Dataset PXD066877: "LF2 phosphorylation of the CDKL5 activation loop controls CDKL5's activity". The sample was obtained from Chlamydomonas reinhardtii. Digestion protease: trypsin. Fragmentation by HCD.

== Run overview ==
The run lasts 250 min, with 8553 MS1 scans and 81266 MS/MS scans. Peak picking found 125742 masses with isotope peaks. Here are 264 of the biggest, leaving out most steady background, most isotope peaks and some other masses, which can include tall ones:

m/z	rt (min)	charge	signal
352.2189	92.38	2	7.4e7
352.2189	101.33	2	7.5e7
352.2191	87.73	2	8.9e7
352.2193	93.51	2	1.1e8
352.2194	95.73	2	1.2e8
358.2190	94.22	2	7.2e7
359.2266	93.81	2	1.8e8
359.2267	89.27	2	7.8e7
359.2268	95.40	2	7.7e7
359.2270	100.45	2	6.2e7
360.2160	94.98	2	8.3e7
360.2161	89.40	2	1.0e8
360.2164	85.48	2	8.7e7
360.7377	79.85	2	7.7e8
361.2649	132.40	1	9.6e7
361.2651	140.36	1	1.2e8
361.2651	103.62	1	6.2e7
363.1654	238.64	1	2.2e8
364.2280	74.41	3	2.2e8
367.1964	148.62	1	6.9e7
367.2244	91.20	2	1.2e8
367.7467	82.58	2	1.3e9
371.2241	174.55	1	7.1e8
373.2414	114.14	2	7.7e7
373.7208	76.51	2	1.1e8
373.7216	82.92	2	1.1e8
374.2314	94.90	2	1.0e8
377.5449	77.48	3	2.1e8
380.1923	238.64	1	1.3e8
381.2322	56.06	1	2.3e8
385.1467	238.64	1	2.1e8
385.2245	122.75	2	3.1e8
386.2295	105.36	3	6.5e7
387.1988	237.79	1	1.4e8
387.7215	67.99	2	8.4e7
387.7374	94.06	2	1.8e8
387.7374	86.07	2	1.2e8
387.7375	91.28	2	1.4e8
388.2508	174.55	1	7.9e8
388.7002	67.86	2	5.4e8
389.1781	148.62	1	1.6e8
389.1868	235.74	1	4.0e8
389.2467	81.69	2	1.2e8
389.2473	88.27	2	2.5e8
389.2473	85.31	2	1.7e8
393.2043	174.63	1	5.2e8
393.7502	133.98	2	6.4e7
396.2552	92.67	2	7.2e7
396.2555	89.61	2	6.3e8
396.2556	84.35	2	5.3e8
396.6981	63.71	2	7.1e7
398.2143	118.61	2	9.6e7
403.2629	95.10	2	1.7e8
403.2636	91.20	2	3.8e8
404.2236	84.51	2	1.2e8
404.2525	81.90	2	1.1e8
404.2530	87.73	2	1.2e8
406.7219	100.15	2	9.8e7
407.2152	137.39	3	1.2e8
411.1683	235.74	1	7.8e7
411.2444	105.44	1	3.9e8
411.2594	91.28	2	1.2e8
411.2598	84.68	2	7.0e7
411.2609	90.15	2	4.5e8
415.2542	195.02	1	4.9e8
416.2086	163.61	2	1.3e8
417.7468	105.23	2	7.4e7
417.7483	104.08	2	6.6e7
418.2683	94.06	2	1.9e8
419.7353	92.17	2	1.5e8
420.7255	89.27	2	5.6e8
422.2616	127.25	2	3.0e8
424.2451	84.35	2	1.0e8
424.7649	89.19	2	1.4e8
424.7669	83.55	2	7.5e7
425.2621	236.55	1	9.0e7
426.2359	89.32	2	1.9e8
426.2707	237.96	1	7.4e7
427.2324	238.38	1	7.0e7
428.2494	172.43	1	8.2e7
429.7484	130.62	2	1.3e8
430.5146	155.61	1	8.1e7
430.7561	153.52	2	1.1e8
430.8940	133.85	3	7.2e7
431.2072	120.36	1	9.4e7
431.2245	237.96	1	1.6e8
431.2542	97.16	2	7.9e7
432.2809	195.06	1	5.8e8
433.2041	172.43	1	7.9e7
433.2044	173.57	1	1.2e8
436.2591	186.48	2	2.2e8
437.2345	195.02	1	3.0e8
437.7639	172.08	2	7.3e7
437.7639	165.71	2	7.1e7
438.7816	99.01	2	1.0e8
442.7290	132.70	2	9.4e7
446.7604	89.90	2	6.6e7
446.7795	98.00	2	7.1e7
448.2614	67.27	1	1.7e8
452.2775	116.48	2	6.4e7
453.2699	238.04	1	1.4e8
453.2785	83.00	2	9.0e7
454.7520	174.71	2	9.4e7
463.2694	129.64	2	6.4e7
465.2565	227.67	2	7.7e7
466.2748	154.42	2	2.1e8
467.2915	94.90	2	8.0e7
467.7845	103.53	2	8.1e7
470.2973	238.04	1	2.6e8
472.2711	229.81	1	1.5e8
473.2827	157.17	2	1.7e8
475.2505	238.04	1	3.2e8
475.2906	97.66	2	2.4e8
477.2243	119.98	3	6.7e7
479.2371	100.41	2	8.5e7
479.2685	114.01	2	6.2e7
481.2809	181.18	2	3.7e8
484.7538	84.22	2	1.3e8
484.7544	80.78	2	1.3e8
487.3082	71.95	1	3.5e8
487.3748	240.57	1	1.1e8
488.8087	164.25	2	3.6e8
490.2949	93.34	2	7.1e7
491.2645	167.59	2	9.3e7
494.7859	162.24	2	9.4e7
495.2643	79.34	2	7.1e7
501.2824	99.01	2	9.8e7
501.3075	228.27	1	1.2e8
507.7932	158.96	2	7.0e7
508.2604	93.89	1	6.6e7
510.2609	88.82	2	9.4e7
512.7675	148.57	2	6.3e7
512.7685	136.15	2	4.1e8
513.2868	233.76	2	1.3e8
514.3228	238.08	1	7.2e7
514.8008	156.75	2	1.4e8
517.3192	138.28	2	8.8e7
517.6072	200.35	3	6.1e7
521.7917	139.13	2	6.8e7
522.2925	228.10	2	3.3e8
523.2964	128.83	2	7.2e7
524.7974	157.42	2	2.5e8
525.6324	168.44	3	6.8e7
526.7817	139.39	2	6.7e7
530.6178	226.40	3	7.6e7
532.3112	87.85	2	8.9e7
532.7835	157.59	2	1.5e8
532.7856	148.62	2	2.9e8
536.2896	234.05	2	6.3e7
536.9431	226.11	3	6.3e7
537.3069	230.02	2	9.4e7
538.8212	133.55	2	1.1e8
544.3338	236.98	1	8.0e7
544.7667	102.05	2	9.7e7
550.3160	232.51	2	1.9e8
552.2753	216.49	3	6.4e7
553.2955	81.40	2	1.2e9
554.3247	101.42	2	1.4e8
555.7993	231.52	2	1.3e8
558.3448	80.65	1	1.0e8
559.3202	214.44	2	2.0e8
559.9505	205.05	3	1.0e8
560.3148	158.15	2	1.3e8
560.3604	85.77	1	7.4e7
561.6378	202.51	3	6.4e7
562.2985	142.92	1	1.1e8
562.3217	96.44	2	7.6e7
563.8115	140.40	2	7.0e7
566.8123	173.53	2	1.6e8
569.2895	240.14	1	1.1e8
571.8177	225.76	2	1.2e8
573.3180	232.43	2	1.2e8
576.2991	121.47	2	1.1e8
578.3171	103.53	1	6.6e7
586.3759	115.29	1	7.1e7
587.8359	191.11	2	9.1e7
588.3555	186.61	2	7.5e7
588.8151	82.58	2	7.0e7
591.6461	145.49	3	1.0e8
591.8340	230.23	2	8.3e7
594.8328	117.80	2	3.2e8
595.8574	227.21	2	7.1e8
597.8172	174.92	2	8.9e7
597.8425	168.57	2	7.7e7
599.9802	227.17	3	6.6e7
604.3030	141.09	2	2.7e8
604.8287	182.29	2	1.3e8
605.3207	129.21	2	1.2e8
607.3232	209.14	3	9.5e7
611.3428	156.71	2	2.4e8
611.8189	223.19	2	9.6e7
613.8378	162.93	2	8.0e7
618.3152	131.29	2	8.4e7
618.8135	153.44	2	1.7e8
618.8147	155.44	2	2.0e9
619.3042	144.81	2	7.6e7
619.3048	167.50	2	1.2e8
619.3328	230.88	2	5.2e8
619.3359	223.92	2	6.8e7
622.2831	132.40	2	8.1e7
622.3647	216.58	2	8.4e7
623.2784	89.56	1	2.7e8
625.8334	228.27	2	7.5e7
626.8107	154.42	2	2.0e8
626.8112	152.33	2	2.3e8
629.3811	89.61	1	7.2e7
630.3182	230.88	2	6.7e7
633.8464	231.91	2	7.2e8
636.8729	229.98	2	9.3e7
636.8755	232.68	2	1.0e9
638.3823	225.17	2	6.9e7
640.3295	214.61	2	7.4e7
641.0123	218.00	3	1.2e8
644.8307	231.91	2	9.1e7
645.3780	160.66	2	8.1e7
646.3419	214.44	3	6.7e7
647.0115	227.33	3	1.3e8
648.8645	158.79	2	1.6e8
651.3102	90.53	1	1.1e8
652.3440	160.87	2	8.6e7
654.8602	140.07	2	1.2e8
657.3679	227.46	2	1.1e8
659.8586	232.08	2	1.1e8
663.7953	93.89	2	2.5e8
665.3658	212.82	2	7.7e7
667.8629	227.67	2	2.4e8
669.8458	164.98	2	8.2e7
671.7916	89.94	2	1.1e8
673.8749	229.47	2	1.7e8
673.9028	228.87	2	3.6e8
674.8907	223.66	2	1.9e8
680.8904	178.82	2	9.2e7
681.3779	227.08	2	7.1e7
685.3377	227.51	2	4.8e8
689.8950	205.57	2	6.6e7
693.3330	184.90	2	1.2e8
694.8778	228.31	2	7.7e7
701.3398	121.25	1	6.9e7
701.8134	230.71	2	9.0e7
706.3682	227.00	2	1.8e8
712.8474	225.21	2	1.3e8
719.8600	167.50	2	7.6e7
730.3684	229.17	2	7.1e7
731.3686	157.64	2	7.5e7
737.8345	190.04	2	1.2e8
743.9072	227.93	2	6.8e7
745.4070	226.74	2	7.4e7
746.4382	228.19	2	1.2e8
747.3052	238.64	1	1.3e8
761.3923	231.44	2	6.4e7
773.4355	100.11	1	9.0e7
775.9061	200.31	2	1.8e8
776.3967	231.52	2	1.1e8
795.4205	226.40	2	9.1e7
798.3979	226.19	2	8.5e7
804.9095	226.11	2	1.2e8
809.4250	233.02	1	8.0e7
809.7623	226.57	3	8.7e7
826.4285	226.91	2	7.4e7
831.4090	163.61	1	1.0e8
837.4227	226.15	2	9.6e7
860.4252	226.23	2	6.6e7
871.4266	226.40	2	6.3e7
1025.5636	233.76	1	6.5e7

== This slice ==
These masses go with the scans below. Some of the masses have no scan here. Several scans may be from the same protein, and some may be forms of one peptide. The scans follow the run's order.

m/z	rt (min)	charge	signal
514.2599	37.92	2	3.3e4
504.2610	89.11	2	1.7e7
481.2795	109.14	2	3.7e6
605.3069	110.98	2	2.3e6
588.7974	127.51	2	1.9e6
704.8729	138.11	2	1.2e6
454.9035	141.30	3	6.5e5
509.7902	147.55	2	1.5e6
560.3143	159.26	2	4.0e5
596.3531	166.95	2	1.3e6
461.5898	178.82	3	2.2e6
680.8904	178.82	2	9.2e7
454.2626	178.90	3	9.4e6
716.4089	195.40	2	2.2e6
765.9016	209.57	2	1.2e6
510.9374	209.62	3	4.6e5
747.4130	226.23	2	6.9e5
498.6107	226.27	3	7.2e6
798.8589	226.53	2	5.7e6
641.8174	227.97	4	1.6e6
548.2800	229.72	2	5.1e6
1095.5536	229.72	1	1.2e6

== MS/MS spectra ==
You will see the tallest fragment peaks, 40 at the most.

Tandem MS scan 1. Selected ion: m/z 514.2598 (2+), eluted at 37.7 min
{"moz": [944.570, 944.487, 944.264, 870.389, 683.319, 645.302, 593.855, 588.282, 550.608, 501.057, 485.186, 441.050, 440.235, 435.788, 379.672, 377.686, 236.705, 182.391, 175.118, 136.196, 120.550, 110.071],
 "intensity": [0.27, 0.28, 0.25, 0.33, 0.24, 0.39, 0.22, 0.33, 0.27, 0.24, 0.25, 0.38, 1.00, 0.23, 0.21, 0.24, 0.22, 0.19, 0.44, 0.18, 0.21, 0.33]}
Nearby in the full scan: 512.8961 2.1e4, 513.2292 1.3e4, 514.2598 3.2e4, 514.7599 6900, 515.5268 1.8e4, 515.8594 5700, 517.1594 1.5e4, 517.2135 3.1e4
Ions assigned: 175.12 is y1 +R, 440.24 is y4 +GHA, 683.32 is y6 +QD, 588.28 is b3 +(+229.16)-DQD, 645.30 is b4 +G, 110.07 is H immonium
Peptide matches: {"(+229.16)-DQDGHAR": "weak"}
From: Phototropin (PHOT, Q8LPD9), if the peptide is right

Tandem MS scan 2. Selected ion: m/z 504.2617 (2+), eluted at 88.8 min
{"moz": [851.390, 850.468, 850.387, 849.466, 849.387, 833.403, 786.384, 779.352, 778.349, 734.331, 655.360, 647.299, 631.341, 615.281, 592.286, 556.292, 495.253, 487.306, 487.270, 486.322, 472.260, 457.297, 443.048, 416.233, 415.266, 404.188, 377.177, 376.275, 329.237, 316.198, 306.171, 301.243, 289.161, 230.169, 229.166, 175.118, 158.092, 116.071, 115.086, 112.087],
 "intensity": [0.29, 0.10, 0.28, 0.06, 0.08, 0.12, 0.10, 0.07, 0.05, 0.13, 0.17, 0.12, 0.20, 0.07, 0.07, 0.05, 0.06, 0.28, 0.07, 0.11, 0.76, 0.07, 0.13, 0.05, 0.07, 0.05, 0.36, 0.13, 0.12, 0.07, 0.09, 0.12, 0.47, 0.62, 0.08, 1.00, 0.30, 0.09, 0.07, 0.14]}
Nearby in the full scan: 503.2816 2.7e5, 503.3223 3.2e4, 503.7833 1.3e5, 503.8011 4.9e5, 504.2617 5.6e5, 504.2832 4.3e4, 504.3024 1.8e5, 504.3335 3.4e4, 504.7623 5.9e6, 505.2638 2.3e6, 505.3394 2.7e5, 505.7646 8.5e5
Ions assigned: 175.12 is y1 +R, 592.29 is y5, 416.23 is b2 +(+229.16)-GE, 487.27 is b3 +A, 647.30 is b4 +C(+57.02), 734.33 is b5 +S, 833.40 is b6 +V, 158.09 is y1-NH3, 495.25 is precursor-H2O++, 112.09 is R-NH3 immonium, 230.17 is cleaved tag
Peptide matches: {"(+229.16)-GEAC(+57.02)SVR": "very strong"}
From: Phototropin (PHOT, Q8LPD9)

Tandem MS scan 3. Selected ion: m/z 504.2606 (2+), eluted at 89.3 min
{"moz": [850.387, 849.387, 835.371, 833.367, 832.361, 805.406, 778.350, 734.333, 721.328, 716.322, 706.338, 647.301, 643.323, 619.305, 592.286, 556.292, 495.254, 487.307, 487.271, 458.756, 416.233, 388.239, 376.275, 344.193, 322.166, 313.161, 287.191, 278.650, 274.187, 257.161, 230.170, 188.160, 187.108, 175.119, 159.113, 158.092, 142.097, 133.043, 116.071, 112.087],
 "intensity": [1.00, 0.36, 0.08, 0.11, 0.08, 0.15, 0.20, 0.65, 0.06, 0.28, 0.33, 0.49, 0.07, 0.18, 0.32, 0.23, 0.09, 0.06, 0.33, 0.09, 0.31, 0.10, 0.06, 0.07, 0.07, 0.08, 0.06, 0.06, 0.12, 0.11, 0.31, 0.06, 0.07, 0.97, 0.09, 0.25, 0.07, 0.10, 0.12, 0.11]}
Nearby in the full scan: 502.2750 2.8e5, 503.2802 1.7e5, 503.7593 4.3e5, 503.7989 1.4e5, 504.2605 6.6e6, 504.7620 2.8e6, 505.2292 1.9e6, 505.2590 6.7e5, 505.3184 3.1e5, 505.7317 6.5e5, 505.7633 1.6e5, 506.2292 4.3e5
The same precursor as scan 2. Shared peaks include that scan's b2, b3, b4, b5, y1 and y5.
Ions assigned: 175.12 is y1 +R, 274.19 is y2 +V, 592.29 is y5 +AC(+57.02)S, 721.33 is y6 +E, 287.19 is b1 +(+229.16)-G, 416.23 is b2 +E, 487.27 is b3 +A, 647.30 is b4 +C(+57.02), 734.33 is b5 +S, 158.09 is y1-NH3, 257.16 is y2-NH3, 344.19 is y3-NH3, 716.32 is b5-H2O, 388.24 is a2, 619.31 is a4, 706.34 is a5, 495.25 is precursor-H2O++, 159.11 is int. SV-CO, 187.11 is int. SV, 112.09 is R-NH3 immonium, 133.04 is C(cam) immonium, 230.17 is cleaved tag
Peptide matches: {"(+229.16)-GEAC(+57.02)SVR": "very strong"}
From: Phototropin (PHOT, Q8LPD9)

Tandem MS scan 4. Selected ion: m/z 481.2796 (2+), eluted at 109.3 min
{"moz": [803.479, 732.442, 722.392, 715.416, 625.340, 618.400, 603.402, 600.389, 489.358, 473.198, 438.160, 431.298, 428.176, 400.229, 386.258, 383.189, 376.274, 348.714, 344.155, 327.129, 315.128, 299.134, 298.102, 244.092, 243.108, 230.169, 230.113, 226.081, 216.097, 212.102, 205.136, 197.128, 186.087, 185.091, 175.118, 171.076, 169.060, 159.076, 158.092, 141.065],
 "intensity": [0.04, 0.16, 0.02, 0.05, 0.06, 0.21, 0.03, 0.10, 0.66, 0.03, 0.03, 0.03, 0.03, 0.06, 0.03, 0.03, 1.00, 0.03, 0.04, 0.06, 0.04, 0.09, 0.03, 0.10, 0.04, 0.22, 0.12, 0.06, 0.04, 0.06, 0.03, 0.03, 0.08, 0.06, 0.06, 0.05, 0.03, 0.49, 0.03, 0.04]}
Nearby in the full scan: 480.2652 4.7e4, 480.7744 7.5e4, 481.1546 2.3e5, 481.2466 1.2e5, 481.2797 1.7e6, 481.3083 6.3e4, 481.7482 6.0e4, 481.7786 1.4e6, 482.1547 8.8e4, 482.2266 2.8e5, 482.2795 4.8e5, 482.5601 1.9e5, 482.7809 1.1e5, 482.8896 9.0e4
Ions assigned: 376.27 is y1 +K(+229.16), 489.36 is y2 +I, 618.40 is y3 +E, 732.44 is y4 +N, 803.48 is y5 +A, 159.08 is b2 +TG, 230.11 is b3 +A, 344.16 is b4 +N, 473.20 is b5 +E, 600.39 is y3-H2O, 715.42 is y4-NH3, 141.07 is b2-H2O, 212.10 is b3-H2O, 327.13 is b4-NH3, 158.09 is int. AN-CO, 186.09 is int. AN, 216.10 is int. NE-CO, 226.08 is int. NE-H2O, 243.11 is int. GAN, 244.09 is int. NE, 315.13 is int. ANE, 230.17 is cleaved tag
Peptide matches: {"TGANEIK(+229.16)": "very strong"}
From: Phototropin (PHOT, Q8LPD9)

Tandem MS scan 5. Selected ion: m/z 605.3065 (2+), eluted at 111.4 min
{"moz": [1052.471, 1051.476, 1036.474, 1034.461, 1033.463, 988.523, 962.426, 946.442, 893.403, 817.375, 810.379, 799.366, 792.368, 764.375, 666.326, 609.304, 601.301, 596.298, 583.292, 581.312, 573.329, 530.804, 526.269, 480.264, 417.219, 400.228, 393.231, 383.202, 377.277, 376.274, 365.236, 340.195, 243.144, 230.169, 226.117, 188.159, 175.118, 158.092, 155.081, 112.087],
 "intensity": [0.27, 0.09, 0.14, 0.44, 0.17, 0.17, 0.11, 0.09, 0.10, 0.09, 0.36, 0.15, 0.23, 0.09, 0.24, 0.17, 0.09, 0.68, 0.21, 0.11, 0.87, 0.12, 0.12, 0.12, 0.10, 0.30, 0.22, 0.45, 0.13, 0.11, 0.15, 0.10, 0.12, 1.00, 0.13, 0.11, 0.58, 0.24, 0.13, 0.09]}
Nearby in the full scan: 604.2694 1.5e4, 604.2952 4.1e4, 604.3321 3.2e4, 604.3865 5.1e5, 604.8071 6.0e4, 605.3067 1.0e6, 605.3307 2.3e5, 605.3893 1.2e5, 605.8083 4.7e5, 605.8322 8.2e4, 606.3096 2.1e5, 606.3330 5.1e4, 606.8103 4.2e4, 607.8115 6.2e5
Ions assigned: 175.12 is y1 +R, 417.22 is y3 +NQ, 893.40 is y7, 158.09 is y1-NH3, 596.30 is precursor-H2O++, 112.09 is R-NH3 immonium, 230.17 is cleaved tag
Peptide matches: {"(+229.16)-SPTYDNQR": "strong"}
From: Uncharacterized protein (CHLRE_10g454200v5, A0A2K3DBD7)

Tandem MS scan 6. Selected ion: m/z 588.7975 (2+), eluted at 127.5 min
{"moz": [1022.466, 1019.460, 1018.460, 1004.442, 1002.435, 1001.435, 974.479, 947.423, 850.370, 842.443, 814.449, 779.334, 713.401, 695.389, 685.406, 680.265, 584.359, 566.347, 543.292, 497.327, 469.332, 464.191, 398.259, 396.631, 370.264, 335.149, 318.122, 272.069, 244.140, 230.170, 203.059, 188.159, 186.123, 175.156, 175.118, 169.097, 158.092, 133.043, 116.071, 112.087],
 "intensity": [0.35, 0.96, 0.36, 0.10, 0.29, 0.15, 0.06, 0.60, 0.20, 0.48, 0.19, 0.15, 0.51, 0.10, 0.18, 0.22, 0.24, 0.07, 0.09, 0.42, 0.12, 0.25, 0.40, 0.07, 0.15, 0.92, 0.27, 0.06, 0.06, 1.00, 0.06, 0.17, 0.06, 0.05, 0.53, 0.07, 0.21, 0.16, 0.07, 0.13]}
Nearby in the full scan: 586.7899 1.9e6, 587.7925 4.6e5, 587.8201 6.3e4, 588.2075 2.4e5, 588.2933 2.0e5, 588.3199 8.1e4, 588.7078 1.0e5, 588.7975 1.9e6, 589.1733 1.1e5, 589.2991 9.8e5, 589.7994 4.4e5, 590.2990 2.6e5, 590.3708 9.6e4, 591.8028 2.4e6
Ions assigned: 175.12 is y1 +R, 335.15 is y2 +C(+57.02), 464.19 is y3 +E, 680.27 is y5 +SE, 779.33 is y6 +V, 850.37 is y7 +A, 398.26 is b2 +(+229.16)-PA, 497.33 is b3 +V, 584.36 is b4 +S, 713.40 is b5 +E, 842.44 is b6 +E, 158.09 is y1-NH3, 318.12 is y2-NH3, 566.35 is b4-H2O, 695.39 is b5-H2O, 370.26 is a2, 469.33 is a3, 685.41 is a5, 814.45 is a6, 112.09 is R-NH3 immonium, 133.04 is C(cam) immonium, 230.17 is cleaved tag
Peptide matches: {"(+229.16)-PAVSEEC(+57.02)R": "very strong"}
From: Phototropin (PHOT, Q8LPD9)

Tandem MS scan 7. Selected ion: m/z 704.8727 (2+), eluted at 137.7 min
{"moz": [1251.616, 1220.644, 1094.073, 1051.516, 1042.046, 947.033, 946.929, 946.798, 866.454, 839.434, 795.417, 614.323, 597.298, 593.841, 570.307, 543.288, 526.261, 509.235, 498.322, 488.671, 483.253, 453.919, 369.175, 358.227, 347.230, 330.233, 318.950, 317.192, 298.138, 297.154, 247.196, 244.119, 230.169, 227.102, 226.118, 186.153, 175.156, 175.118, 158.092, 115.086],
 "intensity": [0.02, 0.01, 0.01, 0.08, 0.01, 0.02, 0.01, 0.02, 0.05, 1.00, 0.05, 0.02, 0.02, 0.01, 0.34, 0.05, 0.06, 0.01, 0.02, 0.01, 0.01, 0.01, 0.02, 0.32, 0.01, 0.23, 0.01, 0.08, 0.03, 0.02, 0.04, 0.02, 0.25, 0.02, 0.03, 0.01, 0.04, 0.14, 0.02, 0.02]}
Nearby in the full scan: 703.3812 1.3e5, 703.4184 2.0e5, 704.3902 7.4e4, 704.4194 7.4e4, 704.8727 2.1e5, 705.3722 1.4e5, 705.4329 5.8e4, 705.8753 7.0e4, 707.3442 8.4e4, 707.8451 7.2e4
Ions assigned: 175.12 is y1 +R, 317.19 is y3 +AA, 543.29 is y5 +PE, 614.32 is y6 +A, 839.43 is y8 +PQ, 1051.52 is y10 +PD, 526.26 is y10++, 358.23 is b1 +(+229.16)-Q, 570.31 is b3 +PD, 795.42 is b5 +PQ, 866.45 is b6 +A, 158.09 is y1-NH3, 597.30 is y6-NH3, 330.23 is a1, 226.12 is int. PQ, 227.10 is int. PE, 297.15 is int. PQA, 298.14 is int. APE, 369.18 is int. APEA, 509.24 is int. PDPQA, 230.17 is cleaved tag
Peptide matches: {"(+229.16)-QPDPQAPEAAR": "very strong"}
From: Uncharacterized protein (CHLRE_05g241900v5, A0A2K3DSJ4)

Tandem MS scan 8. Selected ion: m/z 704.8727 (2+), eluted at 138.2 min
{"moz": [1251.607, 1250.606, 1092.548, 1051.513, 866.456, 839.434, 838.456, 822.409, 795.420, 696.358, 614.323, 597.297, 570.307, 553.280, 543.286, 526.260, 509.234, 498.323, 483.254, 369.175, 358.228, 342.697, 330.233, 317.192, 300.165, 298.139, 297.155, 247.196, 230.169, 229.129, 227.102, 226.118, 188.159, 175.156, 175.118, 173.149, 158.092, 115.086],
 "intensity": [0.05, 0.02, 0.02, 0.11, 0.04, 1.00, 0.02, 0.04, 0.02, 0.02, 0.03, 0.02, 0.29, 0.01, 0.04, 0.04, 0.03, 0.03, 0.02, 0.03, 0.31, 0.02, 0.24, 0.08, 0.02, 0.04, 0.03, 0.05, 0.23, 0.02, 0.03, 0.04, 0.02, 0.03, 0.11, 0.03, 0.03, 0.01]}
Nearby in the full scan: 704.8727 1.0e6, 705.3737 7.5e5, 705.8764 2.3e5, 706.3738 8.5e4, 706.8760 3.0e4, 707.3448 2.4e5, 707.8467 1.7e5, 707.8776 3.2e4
The same precursor as scan 7. Recurring here: that scan's b6, y1, y3, y5, y6, y8, y10 and y10++.
Ions assigned: 175.12 is y1 +R, 317.19 is y3 +AA, 543.29 is y5 +PE, 614.32 is y6 +A, 839.43 is y8 +PQ, 1051.51 is y10 +PD, 526.26 is y10++, 358.23 is b1 +(+229.16)-Q, 570.31 is b3 +PD, 795.42 is b5 +PQ, 866.46 is b6 +A, 1092.55 is b8 +PE, 158.09 is y1-NH3, 229.13 is y2-NH3, 300.17 is y3-NH3, 597.30 is y6-NH3, 822.41 is y8-NH3, 553.28 is b3-NH3, 330.23 is a1, 838.46 is a6, 696.36 is precursor-NH3++, 226.12 is int. PQ, 227.10 is int. PE, 297.16 is int. PQA, 298.14 is int. APE, 369.18 is int. APEA, 509.23 is int. PDPQA, 230.17 is cleaved tag
Peptide matches: {"(+229.16)-QPDPQAPEAAR": "very strong"}
From: Uncharacterized protein (CHLRE_05g241900v5, A0A2K3DSJ4)

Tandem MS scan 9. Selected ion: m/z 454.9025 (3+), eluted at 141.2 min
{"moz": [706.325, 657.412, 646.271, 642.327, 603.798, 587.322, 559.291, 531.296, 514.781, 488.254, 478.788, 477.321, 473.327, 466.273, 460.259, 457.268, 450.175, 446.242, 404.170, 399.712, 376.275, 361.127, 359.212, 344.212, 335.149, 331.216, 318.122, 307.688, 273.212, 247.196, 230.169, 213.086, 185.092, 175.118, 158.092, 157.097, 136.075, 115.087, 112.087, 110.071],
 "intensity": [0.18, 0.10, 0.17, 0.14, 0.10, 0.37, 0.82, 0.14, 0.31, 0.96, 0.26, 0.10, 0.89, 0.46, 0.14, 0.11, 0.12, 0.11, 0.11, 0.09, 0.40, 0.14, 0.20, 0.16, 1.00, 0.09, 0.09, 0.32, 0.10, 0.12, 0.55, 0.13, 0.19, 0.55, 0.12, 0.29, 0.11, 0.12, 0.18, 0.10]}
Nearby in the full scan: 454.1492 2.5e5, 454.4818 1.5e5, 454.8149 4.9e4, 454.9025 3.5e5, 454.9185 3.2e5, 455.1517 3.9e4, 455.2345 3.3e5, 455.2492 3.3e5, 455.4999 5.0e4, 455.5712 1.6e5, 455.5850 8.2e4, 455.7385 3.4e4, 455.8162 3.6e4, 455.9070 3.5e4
Ions assigned: 175.12 is y1 +R, 335.15 is y2 +C(+57.02), 450.18 is y3 +N(+0.98), 359.21 is b1 +(+229.16)-E, 488.25 is b2 +E, 587.32 is b3 +V, 457.27 is b6++ +LGR, 514.78 is b7++ +N(+0.98), 158.09 is y1-NH3, 318.12 is y2-NH3, 646.27 is y5-NH3, 331.22 is a1, 460.26 is a2, 112.09 is R-NH3 immonium, 230.17 is cleaved tag
Peptide matches: {"(+229.16)-EEVLGRN(+0.98)C(+57.02)R": "strong"}
From: Phototropin (PHOT, Q8LPD9)

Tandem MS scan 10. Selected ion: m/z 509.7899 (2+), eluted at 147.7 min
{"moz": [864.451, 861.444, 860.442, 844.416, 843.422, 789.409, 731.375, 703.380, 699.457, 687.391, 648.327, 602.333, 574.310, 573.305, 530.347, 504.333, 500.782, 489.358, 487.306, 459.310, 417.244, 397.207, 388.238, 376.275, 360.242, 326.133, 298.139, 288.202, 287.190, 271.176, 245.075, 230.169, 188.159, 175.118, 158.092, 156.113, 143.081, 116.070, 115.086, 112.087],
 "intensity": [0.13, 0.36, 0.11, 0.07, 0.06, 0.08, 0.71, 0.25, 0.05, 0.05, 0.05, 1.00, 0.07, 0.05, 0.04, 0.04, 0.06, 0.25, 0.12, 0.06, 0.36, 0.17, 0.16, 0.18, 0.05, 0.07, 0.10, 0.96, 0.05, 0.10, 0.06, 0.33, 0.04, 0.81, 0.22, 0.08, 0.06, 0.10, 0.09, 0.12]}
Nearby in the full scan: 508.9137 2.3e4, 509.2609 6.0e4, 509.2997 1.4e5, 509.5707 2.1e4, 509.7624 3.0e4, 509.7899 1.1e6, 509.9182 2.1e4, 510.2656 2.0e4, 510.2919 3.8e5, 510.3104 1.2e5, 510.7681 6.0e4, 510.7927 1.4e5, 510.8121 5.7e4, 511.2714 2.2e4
Ions assigned: 175.12 is y1 +R, 288.20 is y2 +I, 417.24 is y3 +Q(+0.98), 287.19 is b1 +(+229.16)-G, 388.24 is b2 +T, 487.31 is b3 +V, 602.33 is b4 +D, 731.38 is b5 +Q(+0.98), 158.09 is y1-NH3, 271.18 is y2-NH3, 360.24 is a2, 459.31 is a3, 703.38 is a5, 500.78 is precursor-H2O++, 245.08 is int. DQ(+0.98), 112.09 is R-NH3 immonium, 230.17 is cleaved tag
Peptide matches: {"(+229.16)-GTVDQ(+0.98)IR": "very strong"}
From: Phototropin (PHOT, Q8LPD9)

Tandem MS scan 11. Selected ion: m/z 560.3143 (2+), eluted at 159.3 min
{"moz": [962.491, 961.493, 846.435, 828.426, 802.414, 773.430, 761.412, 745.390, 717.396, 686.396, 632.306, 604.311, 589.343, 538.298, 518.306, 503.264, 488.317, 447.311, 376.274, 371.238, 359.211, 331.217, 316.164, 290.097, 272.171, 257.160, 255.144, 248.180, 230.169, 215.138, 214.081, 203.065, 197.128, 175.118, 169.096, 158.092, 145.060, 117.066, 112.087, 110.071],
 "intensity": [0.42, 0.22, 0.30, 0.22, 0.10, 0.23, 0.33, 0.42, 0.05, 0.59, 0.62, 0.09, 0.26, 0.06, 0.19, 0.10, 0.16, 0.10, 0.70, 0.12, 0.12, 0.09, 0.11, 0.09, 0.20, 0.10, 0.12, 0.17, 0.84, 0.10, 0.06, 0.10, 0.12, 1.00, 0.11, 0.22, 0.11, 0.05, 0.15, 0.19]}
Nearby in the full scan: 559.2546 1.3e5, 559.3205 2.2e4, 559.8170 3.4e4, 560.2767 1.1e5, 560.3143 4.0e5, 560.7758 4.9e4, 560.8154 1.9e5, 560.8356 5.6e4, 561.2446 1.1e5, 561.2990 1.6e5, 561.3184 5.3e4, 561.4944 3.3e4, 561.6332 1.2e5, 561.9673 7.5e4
Ions assigned: 175.12 is y1 +R, 488.32 is y4 +LTV, 761.41 is y7 +GSE, 359.21 is b1 +(+229.16)-E, 503.26 is b3 +GS, 632.31 is b4 +E, 745.39 is b5 +L, 846.44 is b6 +T, 158.09 is y1-NH3, 257.16 is y2-NH3, 828.43 is b6-H2O, 331.22 is a1, 604.31 is a4, 717.40 is a5, 117.07 is int. GS-CO, 145.06 is int. GS, 197.13 is int. LT-H2O, 215.14 is int. LT, 112.09 is R-NH3 immonium, 230.17 is cleaved tag
Peptide matches: {"(+229.16)-EGSELTVR": "very strong"}
From: Phototropin (PHOT, Q8LPD9)

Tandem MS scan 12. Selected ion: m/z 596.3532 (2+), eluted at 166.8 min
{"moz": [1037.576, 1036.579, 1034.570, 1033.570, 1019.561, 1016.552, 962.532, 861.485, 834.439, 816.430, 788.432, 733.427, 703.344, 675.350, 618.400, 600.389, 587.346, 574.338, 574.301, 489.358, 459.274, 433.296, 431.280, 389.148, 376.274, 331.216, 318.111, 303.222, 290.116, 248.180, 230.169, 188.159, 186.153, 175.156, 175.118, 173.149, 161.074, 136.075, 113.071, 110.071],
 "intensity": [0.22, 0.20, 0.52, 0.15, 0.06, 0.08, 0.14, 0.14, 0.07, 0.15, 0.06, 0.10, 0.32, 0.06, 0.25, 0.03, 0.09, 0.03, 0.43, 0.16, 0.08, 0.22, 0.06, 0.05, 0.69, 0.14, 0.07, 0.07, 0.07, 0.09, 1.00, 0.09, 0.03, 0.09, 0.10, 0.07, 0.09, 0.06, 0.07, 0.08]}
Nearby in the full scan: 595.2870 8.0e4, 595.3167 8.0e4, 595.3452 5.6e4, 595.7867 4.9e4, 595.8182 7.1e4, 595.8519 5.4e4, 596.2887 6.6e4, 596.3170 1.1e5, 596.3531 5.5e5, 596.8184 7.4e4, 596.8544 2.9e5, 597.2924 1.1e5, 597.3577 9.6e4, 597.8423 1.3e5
Against scan 4, the neutral mass is about 230.15 Da heavier. The peaks in common include that scan's y1, y2 and y3. Shifted by that mass: scan 4's b4 to 574.30, b5 to 703.34.
Ions assigned: 376.27 is y1 +K(+229.16), 489.36 is y2 +I, 618.40 is y3 +E, 733.43 is y4 +N(+0.98), 861.49 is y6 +GA, 331.22 is b1 +(+229.16)-T, 459.27 is b3 +GA, 574.30 is b4 +N(+0.98), 703.34 is b5 +E, 816.43 is b6 +I, 600.39 is y3-H2O, 303.22 is a1, 431.28 is a3, 675.35 is a5, 788.43 is a6, 587.35 is precursor-H2O++, 230.17 is cleaved tag
Peptide matches: {"(+229.16)-TGAN(+0.98)EIK(+229.16)": "very strong"}
From: Phototropin (PHOT, Q8LPD9)

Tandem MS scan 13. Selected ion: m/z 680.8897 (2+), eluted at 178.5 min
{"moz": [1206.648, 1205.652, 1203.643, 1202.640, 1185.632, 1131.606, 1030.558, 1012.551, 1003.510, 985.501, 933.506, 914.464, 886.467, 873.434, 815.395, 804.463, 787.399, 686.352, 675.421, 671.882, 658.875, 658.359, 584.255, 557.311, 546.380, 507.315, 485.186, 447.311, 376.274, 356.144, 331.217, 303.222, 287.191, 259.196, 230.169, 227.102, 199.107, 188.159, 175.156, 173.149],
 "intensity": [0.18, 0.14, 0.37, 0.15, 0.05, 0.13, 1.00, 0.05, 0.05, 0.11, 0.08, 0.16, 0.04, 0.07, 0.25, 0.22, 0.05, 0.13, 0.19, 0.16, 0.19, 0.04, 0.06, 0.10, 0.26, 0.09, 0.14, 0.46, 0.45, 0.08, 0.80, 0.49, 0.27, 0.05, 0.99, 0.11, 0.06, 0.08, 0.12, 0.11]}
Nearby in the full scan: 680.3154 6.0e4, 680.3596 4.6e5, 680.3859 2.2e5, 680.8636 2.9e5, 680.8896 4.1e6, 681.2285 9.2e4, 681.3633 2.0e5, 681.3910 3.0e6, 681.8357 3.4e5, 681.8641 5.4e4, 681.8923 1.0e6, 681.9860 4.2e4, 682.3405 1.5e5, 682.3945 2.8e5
Ions assigned: 376.27 is y1 +K(+229.16), 447.31 is y2 +A, 546.38 is y3 +V, 675.42 is y4 +E, 804.46 is y5 +E, 933.51 is y6 +E, 1030.56 is y7 +P, 331.22 is b1 +(+229.16)-T, 557.31 is b3 +PE, 686.35 is b4 +E, 815.40 is b5 +E, 914.46 is b6 +V, 985.50 is b7 +A, 1012.55 is y7-H2O, 303.22 is a1, 658.36 is a4, 787.40 is a5, 886.47 is a6, 671.88 is precursor-H2O++, 199.11 is int. PE-CO, 227.10 is int. PE, 356.14 is int. PEE, 485.19 is int. PEEE, 584.26 is int. PEEEV, 230.17 is cleaved tag
Peptide matches: {"(+229.16)-TPEEEVAK(+229.16)": "very strong"}
From: Phototropin (PHOT, Q8LPD9)

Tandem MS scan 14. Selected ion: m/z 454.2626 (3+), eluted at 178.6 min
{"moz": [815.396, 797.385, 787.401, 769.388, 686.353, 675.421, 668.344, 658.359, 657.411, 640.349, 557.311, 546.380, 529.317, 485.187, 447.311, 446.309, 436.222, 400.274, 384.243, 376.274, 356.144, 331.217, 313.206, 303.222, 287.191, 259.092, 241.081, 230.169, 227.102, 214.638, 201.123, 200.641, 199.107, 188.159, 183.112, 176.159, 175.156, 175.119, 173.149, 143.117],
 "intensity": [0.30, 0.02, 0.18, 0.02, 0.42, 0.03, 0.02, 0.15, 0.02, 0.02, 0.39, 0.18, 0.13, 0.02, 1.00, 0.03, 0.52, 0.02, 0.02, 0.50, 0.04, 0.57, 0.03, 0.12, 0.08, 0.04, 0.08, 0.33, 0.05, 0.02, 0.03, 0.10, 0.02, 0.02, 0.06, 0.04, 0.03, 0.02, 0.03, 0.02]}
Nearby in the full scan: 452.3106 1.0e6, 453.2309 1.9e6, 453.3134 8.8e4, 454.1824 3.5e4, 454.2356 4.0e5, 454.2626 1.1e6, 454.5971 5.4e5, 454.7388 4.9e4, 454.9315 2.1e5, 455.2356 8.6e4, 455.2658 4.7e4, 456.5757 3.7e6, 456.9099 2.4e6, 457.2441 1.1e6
Same neutral mass as scan 13, in a different charge state and at about the same time. Shared peaks include scan 13's b1, b3, b4, b5, y1, y2, y3 and y4.
Ions assigned: 376.27 is y1 +K(+229.16), 447.31 is y2 +A, 546.38 is y3 +V, 675.42 is y4 +E, 331.22 is b1 +(+229.16)-T, 557.31 is b3 +PE, 686.35 is b4 +E, 815.40 is b5 +E, 657.41 is y4-H2O, 668.34 is b4-H2O, 797.39 is b5-H2O, 303.22 is a1, 400.27 is a2, 529.32 is a3, 658.36 is a4, 787.40 is a5, 199.11 is int. PE-CO, 227.10 is int. PE, 241.08 is int. EE-H2O, 259.09 is int. EE, 356.14 is int. PEE, 485.19 is int. PEEE, 230.17 is cleaved tag
Peptide matches: {"(+229.16)-TPEEEVAK(+229.16)": "very strong"}
From: Phototropin (PHOT, Q8LPD9)

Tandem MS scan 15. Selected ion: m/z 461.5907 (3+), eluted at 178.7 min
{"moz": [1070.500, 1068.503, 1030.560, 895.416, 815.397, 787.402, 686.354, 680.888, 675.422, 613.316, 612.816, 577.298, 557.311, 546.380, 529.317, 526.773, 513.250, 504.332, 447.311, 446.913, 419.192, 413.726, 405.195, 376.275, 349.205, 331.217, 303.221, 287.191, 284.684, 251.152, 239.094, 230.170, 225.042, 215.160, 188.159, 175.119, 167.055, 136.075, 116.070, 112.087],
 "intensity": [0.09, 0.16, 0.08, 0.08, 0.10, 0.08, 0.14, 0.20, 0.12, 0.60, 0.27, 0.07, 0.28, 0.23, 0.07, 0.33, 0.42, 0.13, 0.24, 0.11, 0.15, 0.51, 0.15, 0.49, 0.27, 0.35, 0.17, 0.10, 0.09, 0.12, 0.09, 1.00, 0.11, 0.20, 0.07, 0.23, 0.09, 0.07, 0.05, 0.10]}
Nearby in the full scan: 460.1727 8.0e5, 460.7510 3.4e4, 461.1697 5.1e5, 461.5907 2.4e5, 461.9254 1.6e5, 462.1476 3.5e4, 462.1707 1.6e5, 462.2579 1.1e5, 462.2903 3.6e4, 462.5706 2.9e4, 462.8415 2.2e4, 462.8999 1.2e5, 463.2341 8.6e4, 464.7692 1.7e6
Compared with scan 14, the neutral mass is about 21.98 Da heavier. The peaks in common include scan 14's b1, b3, b4, y1, y2 and y3.
Ions assigned: 376.28 is y1 +K(+229.16), 447.31 is y2 +A, 546.38 is y3 +V, 349.21 is y4++ +E(+21.98), 413.73 is y5++ +E, 526.77 is y7++ +PE, 331.22 is b1 +(+229.16)-T, 557.31 is b3 +PE, 686.35 is b4 +E, 303.22 is a1, 529.32 is a3, 230.17 is cleaved tag
Peptide matches: {"(+229.16)-TPEEEVAK(+229.16) plus a sodium ion in place of a proton (+21.982 Da), site not determined": "strong"}
From: Phototropin (PHOT, Q8LPD9)

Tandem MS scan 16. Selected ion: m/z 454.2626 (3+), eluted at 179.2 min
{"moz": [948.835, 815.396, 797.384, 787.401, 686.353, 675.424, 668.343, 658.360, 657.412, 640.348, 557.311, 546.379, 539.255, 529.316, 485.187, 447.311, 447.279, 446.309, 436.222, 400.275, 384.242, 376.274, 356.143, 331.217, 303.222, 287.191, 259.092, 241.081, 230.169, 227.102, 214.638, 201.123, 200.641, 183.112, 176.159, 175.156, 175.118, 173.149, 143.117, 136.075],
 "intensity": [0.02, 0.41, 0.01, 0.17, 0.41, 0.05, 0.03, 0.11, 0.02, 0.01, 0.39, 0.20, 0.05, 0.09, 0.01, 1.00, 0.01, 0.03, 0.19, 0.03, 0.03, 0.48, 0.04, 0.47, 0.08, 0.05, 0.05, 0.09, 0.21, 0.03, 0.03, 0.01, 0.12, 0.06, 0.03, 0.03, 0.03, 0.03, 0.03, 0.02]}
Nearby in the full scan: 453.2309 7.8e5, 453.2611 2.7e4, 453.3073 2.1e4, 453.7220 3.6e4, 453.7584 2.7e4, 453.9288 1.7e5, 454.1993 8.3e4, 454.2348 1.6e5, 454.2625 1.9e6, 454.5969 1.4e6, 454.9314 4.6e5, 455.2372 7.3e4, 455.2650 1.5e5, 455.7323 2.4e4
The same precursor as scan 14. The peaks in common include scan 14's b1, b3, b4, b5, y1, y2, y3 and y4.
Ions assigned: 376.27 is y1 +K(+229.16), 447.31 is y2 +A, 546.38 is y3 +V, 675.42 is y4 +E, 331.22 is b1 +(+229.16)-T, 557.31 is b3 +PE, 686.35 is b4 +E, 815.40 is b5 +E, 657.41 is y4-H2O, 668.34 is b4-H2O, 797.38 is b5-H2O, 303.22 is a1, 400.28 is a2, 529.32 is a3, 658.36 is a4, 787.40 is a5, 227.10 is int. PE, 241.08 is int. EE-H2O, 259.09 is int. EE, 356.14 is int. PEE, 485.19 is int. PEEE, 230.17 is cleaved tag
Peptide matches: {"(+229.16)-TPEEEVAK(+229.16)": "very strong"}
From: Phototropin (PHOT, Q8LPD9)

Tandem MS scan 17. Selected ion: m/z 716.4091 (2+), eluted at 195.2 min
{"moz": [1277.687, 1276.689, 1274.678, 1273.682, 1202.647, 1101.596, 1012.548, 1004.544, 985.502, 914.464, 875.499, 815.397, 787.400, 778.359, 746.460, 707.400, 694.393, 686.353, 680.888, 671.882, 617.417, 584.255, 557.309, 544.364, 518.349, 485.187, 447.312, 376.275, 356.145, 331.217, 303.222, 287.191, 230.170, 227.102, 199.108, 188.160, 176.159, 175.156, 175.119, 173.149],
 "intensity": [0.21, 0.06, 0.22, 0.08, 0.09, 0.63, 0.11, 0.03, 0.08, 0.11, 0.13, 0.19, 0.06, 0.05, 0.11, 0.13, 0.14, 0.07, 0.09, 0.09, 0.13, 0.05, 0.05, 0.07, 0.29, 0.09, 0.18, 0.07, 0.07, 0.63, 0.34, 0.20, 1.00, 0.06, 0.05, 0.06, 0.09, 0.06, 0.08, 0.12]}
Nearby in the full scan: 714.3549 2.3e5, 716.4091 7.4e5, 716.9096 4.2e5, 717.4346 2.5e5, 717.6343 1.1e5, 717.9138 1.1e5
Relative to scan 14, this peptide measures about 71.04 Da heavier. Recurring here: that scan's b1, b3, b4 and b5. Shifted by that mass: that scan's y1 to 447.31 (y2 here), y2 to 518.35 (y3 here), y3 to 617.42 (y4 here), y4 to 746.46 (y5 here).
Ions assigned: 447.31 is y2 +K(+229.16)A, 518.35 is y3 +A, 617.42 is y4 +V, 746.46 is y5 +E, 875.50 is y6 +E, 1004.54 is y7 +E, 1101.60 is y8 +P, 331.22 is b1 +(+229.16)-T, 557.31 is b3 +PE, 686.35 is b4 +E, 815.40 is b5 +E, 914.46 is b6 +V, 985.50 is b7 +A, 671.88 is b8++ +K(+229.16), 303.22 is a1, 787.40 is a5, 707.40 is precursor-H2O++, 199.11 is int. PE-CO, 227.10 is int. PE, 356.15 is int. PEE, 485.19 is int. PEEE, 584.26 is int. PEEEV, 230.17 is cleaved tag
Peptide matches: {"(+229.16)-TPEEEVAK(+229.16)A": "very strong"}
From: Phototropin (PHOT, Q8LPD9)

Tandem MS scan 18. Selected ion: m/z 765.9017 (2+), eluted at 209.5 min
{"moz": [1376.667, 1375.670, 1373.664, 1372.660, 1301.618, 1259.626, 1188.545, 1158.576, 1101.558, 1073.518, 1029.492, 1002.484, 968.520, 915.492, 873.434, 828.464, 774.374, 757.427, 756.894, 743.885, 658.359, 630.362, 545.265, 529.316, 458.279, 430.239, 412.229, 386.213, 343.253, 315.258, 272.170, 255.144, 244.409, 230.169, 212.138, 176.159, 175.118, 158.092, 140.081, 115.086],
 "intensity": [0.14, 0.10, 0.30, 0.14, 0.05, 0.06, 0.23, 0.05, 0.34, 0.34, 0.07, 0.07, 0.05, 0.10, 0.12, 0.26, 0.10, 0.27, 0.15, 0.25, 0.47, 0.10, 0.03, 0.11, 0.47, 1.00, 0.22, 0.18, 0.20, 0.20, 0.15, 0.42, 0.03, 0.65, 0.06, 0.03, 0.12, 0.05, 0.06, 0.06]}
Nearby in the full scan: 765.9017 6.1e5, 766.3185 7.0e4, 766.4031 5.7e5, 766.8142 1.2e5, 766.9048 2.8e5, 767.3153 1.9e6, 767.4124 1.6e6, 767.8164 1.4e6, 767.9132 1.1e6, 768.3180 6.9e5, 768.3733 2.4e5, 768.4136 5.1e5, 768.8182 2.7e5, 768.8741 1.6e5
Ions assigned: 175.12 is y1 +R, 272.17 is y2 +P, 430.24 is y4 +GT, 545.27 is y5 +D, 774.37 is y8 +ASA, 873.43 is y9 +V, 1002.48 is y10 +E, 1073.52 is y11 +A, 1188.55 is y12 +D, 343.25 is b1 +(+229.16)-I, 458.28 is b2 +D, 529.32 is b3 +A, 658.36 is b4 +E, 757.43 is b5 +V, 828.46 is b6 +A, 915.49 is b7 +S, 1101.56 is b9 +AD, 1158.58 is b10 +G, 1259.63 is b11 +T, 158.09 is y1-NH3, 255.14 is y2-NH3, 412.23 is y4-H2O, 968.52 is b8-H2O, 315.26 is a1, 630.36 is a4, 756.89 is precursor-H2O++, 230.17 is cleaved tag
Peptide matches: {"(+229.16)-IDAEVASADGTPR": "very strong"}
From: Peptidyl-prolyl cis-trans isomerase (CHLRE_14g619300v5, A0A2K3CXU9)

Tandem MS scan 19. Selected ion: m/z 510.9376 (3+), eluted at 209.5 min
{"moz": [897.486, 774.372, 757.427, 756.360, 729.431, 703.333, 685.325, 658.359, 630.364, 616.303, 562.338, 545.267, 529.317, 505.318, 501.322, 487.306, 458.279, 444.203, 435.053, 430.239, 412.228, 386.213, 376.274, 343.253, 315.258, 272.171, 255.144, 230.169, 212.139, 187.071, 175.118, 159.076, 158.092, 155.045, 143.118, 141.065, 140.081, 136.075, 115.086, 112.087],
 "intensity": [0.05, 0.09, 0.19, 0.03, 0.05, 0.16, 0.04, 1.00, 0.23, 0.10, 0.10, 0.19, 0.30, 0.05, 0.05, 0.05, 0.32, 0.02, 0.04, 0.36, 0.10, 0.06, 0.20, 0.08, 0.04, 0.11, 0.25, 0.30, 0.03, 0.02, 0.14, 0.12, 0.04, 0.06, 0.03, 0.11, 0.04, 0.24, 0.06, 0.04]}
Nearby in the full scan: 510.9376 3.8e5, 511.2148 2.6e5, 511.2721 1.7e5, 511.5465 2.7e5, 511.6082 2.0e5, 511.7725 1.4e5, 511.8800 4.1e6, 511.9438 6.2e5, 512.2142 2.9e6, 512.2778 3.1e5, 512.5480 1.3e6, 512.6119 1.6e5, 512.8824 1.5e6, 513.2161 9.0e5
Same neutral mass as scan 18, in a different charge state and at about the same time. The peaks in common include scan 18's b3, b4, b5, y1, y2, y4, y5 and y8.
Ions assigned: 175.12 is y1 +R, 272.17 is y2 +P, 430.24 is y4 +GT, 545.27 is y5 +D, 616.30 is y6 +A, 703.33 is y7 +S, 774.37 is y8 +A, 343.25 is b1 +(+229.16)-I, 458.28 is b2 +D, 529.32 is b3 +A, 658.36 is b4 +E, 757.43 is b5 +V, 158.09 is y1-NH3, 255.14 is y2-NH3, 412.23 is y4-H2O, 685.33 is y7-H2O, 756.36 is y8-H2O, 897.49 is b7-H2O, 315.26 is a1, 501.32 is a3, 630.36 is a4, 729.43 is a5, 141.07 is int. AS-H2O, 159.08 is int. AS, 187.07 is int. DA, 112.09 is R-NH3 immonium, 230.17 is cleaved tag
Peptide matches: {"(+229.16)-IDAEVASADGTPR": "very strong"}
From: Peptidyl-prolyl cis-trans isomerase (CHLRE_14g619300v5, A0A2K3CXU9)

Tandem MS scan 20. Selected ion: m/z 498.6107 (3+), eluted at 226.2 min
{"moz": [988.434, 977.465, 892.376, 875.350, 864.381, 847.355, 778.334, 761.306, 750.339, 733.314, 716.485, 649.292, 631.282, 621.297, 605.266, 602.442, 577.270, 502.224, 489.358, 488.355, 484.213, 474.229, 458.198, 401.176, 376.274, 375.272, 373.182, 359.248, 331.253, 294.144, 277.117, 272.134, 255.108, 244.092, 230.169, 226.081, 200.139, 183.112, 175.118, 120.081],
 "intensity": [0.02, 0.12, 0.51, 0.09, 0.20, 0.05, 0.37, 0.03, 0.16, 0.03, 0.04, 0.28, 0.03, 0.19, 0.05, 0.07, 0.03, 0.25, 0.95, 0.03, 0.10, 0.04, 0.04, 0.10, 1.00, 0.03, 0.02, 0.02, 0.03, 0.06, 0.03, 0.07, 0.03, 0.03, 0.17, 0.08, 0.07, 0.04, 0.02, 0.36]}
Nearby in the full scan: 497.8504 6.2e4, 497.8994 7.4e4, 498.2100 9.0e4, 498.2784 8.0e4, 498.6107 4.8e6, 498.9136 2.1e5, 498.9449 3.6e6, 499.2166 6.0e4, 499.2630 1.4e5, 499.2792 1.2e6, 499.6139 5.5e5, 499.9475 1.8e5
Ions assigned: 376.27 is y1 +K(+229.16), 489.36 is y2 +I, 602.44 is y3 +I, 716.49 is y4 +N, 272.13 is b2 +RD, 401.18 is b3 +E, 502.22 is b4 +T, 649.29 is b5 +F, 778.33 is b6 +E, 892.38 is b7 +N, 359.25 is y1-NH3, 255.11 is b2-NH3, 484.21 is b4-H2O, 631.28 is b5-H2O, 761.31 is b6-NH3, 875.35 is b7-NH3, 988.43 is b8-NH3, 373.18 is a3, 474.23 is a4, 621.30 is a5, 750.34 is a6, 864.38 is a7, 226.08 is int. EN-H2O, 244.09 is int. EN, 277.12 is int. FE, 120.08 is F immonium, 230.17 is cleaved tag
Peptide matches: {"RDETFENIIK(+229.16)": "very strong"}
From: Phototropin (PHOT, Q8LPD9)

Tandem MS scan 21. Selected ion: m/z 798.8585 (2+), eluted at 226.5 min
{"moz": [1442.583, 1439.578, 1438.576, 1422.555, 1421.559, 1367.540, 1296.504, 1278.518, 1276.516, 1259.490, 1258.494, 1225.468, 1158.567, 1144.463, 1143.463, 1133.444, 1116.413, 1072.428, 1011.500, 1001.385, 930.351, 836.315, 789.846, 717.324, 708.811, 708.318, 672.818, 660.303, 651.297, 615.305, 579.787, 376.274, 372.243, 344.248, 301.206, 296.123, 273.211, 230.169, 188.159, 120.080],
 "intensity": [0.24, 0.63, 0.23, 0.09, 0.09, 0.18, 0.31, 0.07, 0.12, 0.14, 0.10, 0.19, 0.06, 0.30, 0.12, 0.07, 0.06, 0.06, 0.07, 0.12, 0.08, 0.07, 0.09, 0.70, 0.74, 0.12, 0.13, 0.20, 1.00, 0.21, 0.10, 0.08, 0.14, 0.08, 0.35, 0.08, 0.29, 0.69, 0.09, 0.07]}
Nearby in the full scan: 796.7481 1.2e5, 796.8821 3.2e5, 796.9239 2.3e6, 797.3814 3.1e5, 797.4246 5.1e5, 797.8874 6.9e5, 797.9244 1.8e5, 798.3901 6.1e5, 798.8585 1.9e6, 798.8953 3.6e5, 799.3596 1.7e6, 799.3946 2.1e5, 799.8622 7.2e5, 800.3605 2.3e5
Ions assigned: 296.12 is y2 +NY, 836.32 is y8, 1225.47 is y13, 1296.50 is y14 +A, 301.21 is b1 +(+229.16)-A, 372.24 is b2 +A, 273.21 is a1, 344.25 is a2, 789.85 is precursor-H2O++, 120.08 is F immonium, 230.17 is cleaved tag
Peptide matches: {"(+229.16)-AAGGSSTGGAAFDNY, carrying a sodium ion in place of a proton (+21.982 Da) at an undetermined site": "weak"}
From: Phototropin (PHOT, Q8LPD9), if the peptide is right

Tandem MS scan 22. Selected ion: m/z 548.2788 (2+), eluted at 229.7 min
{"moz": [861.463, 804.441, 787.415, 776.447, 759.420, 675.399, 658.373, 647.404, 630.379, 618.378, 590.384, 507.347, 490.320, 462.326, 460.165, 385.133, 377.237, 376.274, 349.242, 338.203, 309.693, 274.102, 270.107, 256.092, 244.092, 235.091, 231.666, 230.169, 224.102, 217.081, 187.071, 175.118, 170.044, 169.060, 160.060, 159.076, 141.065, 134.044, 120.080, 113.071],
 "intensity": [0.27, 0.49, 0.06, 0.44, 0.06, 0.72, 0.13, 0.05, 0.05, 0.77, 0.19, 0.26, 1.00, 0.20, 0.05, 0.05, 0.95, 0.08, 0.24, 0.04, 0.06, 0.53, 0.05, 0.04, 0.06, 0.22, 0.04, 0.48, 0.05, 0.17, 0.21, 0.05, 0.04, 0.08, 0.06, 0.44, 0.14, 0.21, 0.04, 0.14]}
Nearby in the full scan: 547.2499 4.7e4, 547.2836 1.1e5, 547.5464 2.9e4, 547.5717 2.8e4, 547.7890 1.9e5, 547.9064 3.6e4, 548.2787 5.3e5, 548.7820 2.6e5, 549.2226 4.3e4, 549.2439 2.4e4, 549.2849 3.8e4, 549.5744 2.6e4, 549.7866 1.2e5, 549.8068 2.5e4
Ions assigned: 134.04 is y1 +D, 235.09 is y2 +T, 377.24 is b1 +(+229.16)-F, 490.32 is b2 +L, 618.38 is b3 +Q, 675.40 is b4 +G, 804.44 is b5 +E, 861.46 is b6 +G, 217.08 is y2-H2O, 274.10 is y3-H2O, 460.17 is y5-H2O, 658.37 is b4-NH3, 787.42 is b5-NH3, 349.24 is a1, 462.33 is a2, 590.38 is a3, 647.40 is a4, 776.45 is a5, 141.07 is int. GT-H2O, 159.08 is int. GT, 169.06 is int. GE-H2O, 187.07 is int. GE, 244.09 is int. GEG, 120.08 is F immonium, 230.17 is cleaved tag
Peptide matches: {"(+229.16)-FLQGEGTD": "very strong"}
From: Phototropin (PHOT, Q8LPD9)

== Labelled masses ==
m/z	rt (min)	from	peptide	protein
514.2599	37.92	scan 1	(+229.16)-DQDGHAR (uncertain)	PHOT, if the peptide is right
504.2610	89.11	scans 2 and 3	(+229.16)-GEAC(+57.02)SVR	PHOT
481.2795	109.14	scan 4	TGANEIK(+229.16)	PHOT
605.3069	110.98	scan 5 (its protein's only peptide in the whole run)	(+229.16)-SPTYDNQR	Uncharacterized protein (A0A2K3DBD7) (rests on one peptide)
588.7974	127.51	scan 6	(+229.16)-PAVSEEC(+57.02)R	PHOT
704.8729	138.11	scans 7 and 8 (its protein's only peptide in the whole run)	(+229.16)-QPDPQAPEAAR	Uncharacterized protein (A0A2K3DSJ4) (rests on one peptide)
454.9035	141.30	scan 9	(+229.16)-EEVLGRN(+0.98)C(+57.02)R	PHOT
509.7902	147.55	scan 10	(+229.16)-GTVDQ(+0.98)IR	PHOT
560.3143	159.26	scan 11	(+229.16)-EGSELTVR	PHOT
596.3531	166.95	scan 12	(+229.16)-TGAN(+0.98)EIK(+229.16)	PHOT
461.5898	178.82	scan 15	(+229.16)-TPEEEVAK(+229.16) with a sodium ion in place of a proton (+21.982 Da); the site is not settled	PHOT
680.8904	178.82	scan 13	(+229.16)-TPEEEVAK(+229.16)	PHOT
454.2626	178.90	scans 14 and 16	(+229.16)-TPEEEVAK(+229.16)	PHOT
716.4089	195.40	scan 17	(+229.16)-TPEEEVAK(+229.16)A	PHOT
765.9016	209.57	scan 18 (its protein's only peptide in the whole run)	(+229.16)-IDAEVASADGTPR	Peptidyl-prolyl cis-trans isomerase (A0A2K3CXU9) (rests on one peptide)
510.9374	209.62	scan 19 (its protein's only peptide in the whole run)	(+229.16)-IDAEVASADGTPR	Peptidyl-prolyl cis-trans isomerase (A0A2K3CXU9) (rests on one peptide)
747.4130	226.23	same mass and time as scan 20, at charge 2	RDETFENIIK(+229.16)	PHOT
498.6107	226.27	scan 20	RDETFENIIK(+229.16)	PHOT
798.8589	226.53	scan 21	(+229.16)-AAGGSSTGGAAFDNY + a sodium ion in place of a proton (+21.982 Da) (site open) (only a guess)	PHOT, if the peptide is right
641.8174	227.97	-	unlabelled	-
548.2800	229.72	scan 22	(+229.16)-FLQGEGTD	PHOT
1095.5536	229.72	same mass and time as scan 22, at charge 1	(+229.16)-FLQGEGTD	PHOT

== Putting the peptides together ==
- Scans 2, 3, 4, 6, 9, 10, 11, 12, 13, 14, 15, 16, 17, 20 and 22: 10 peptides of Phototropin (PHOT, Q8LPD9). These scans cover residues 59-66, 80-86, 243-251, 261-267, 272-279, 332-340, 657-666, 675-682 and 701-707 of its 749 residues. Scans 1 and 21 may belong here too.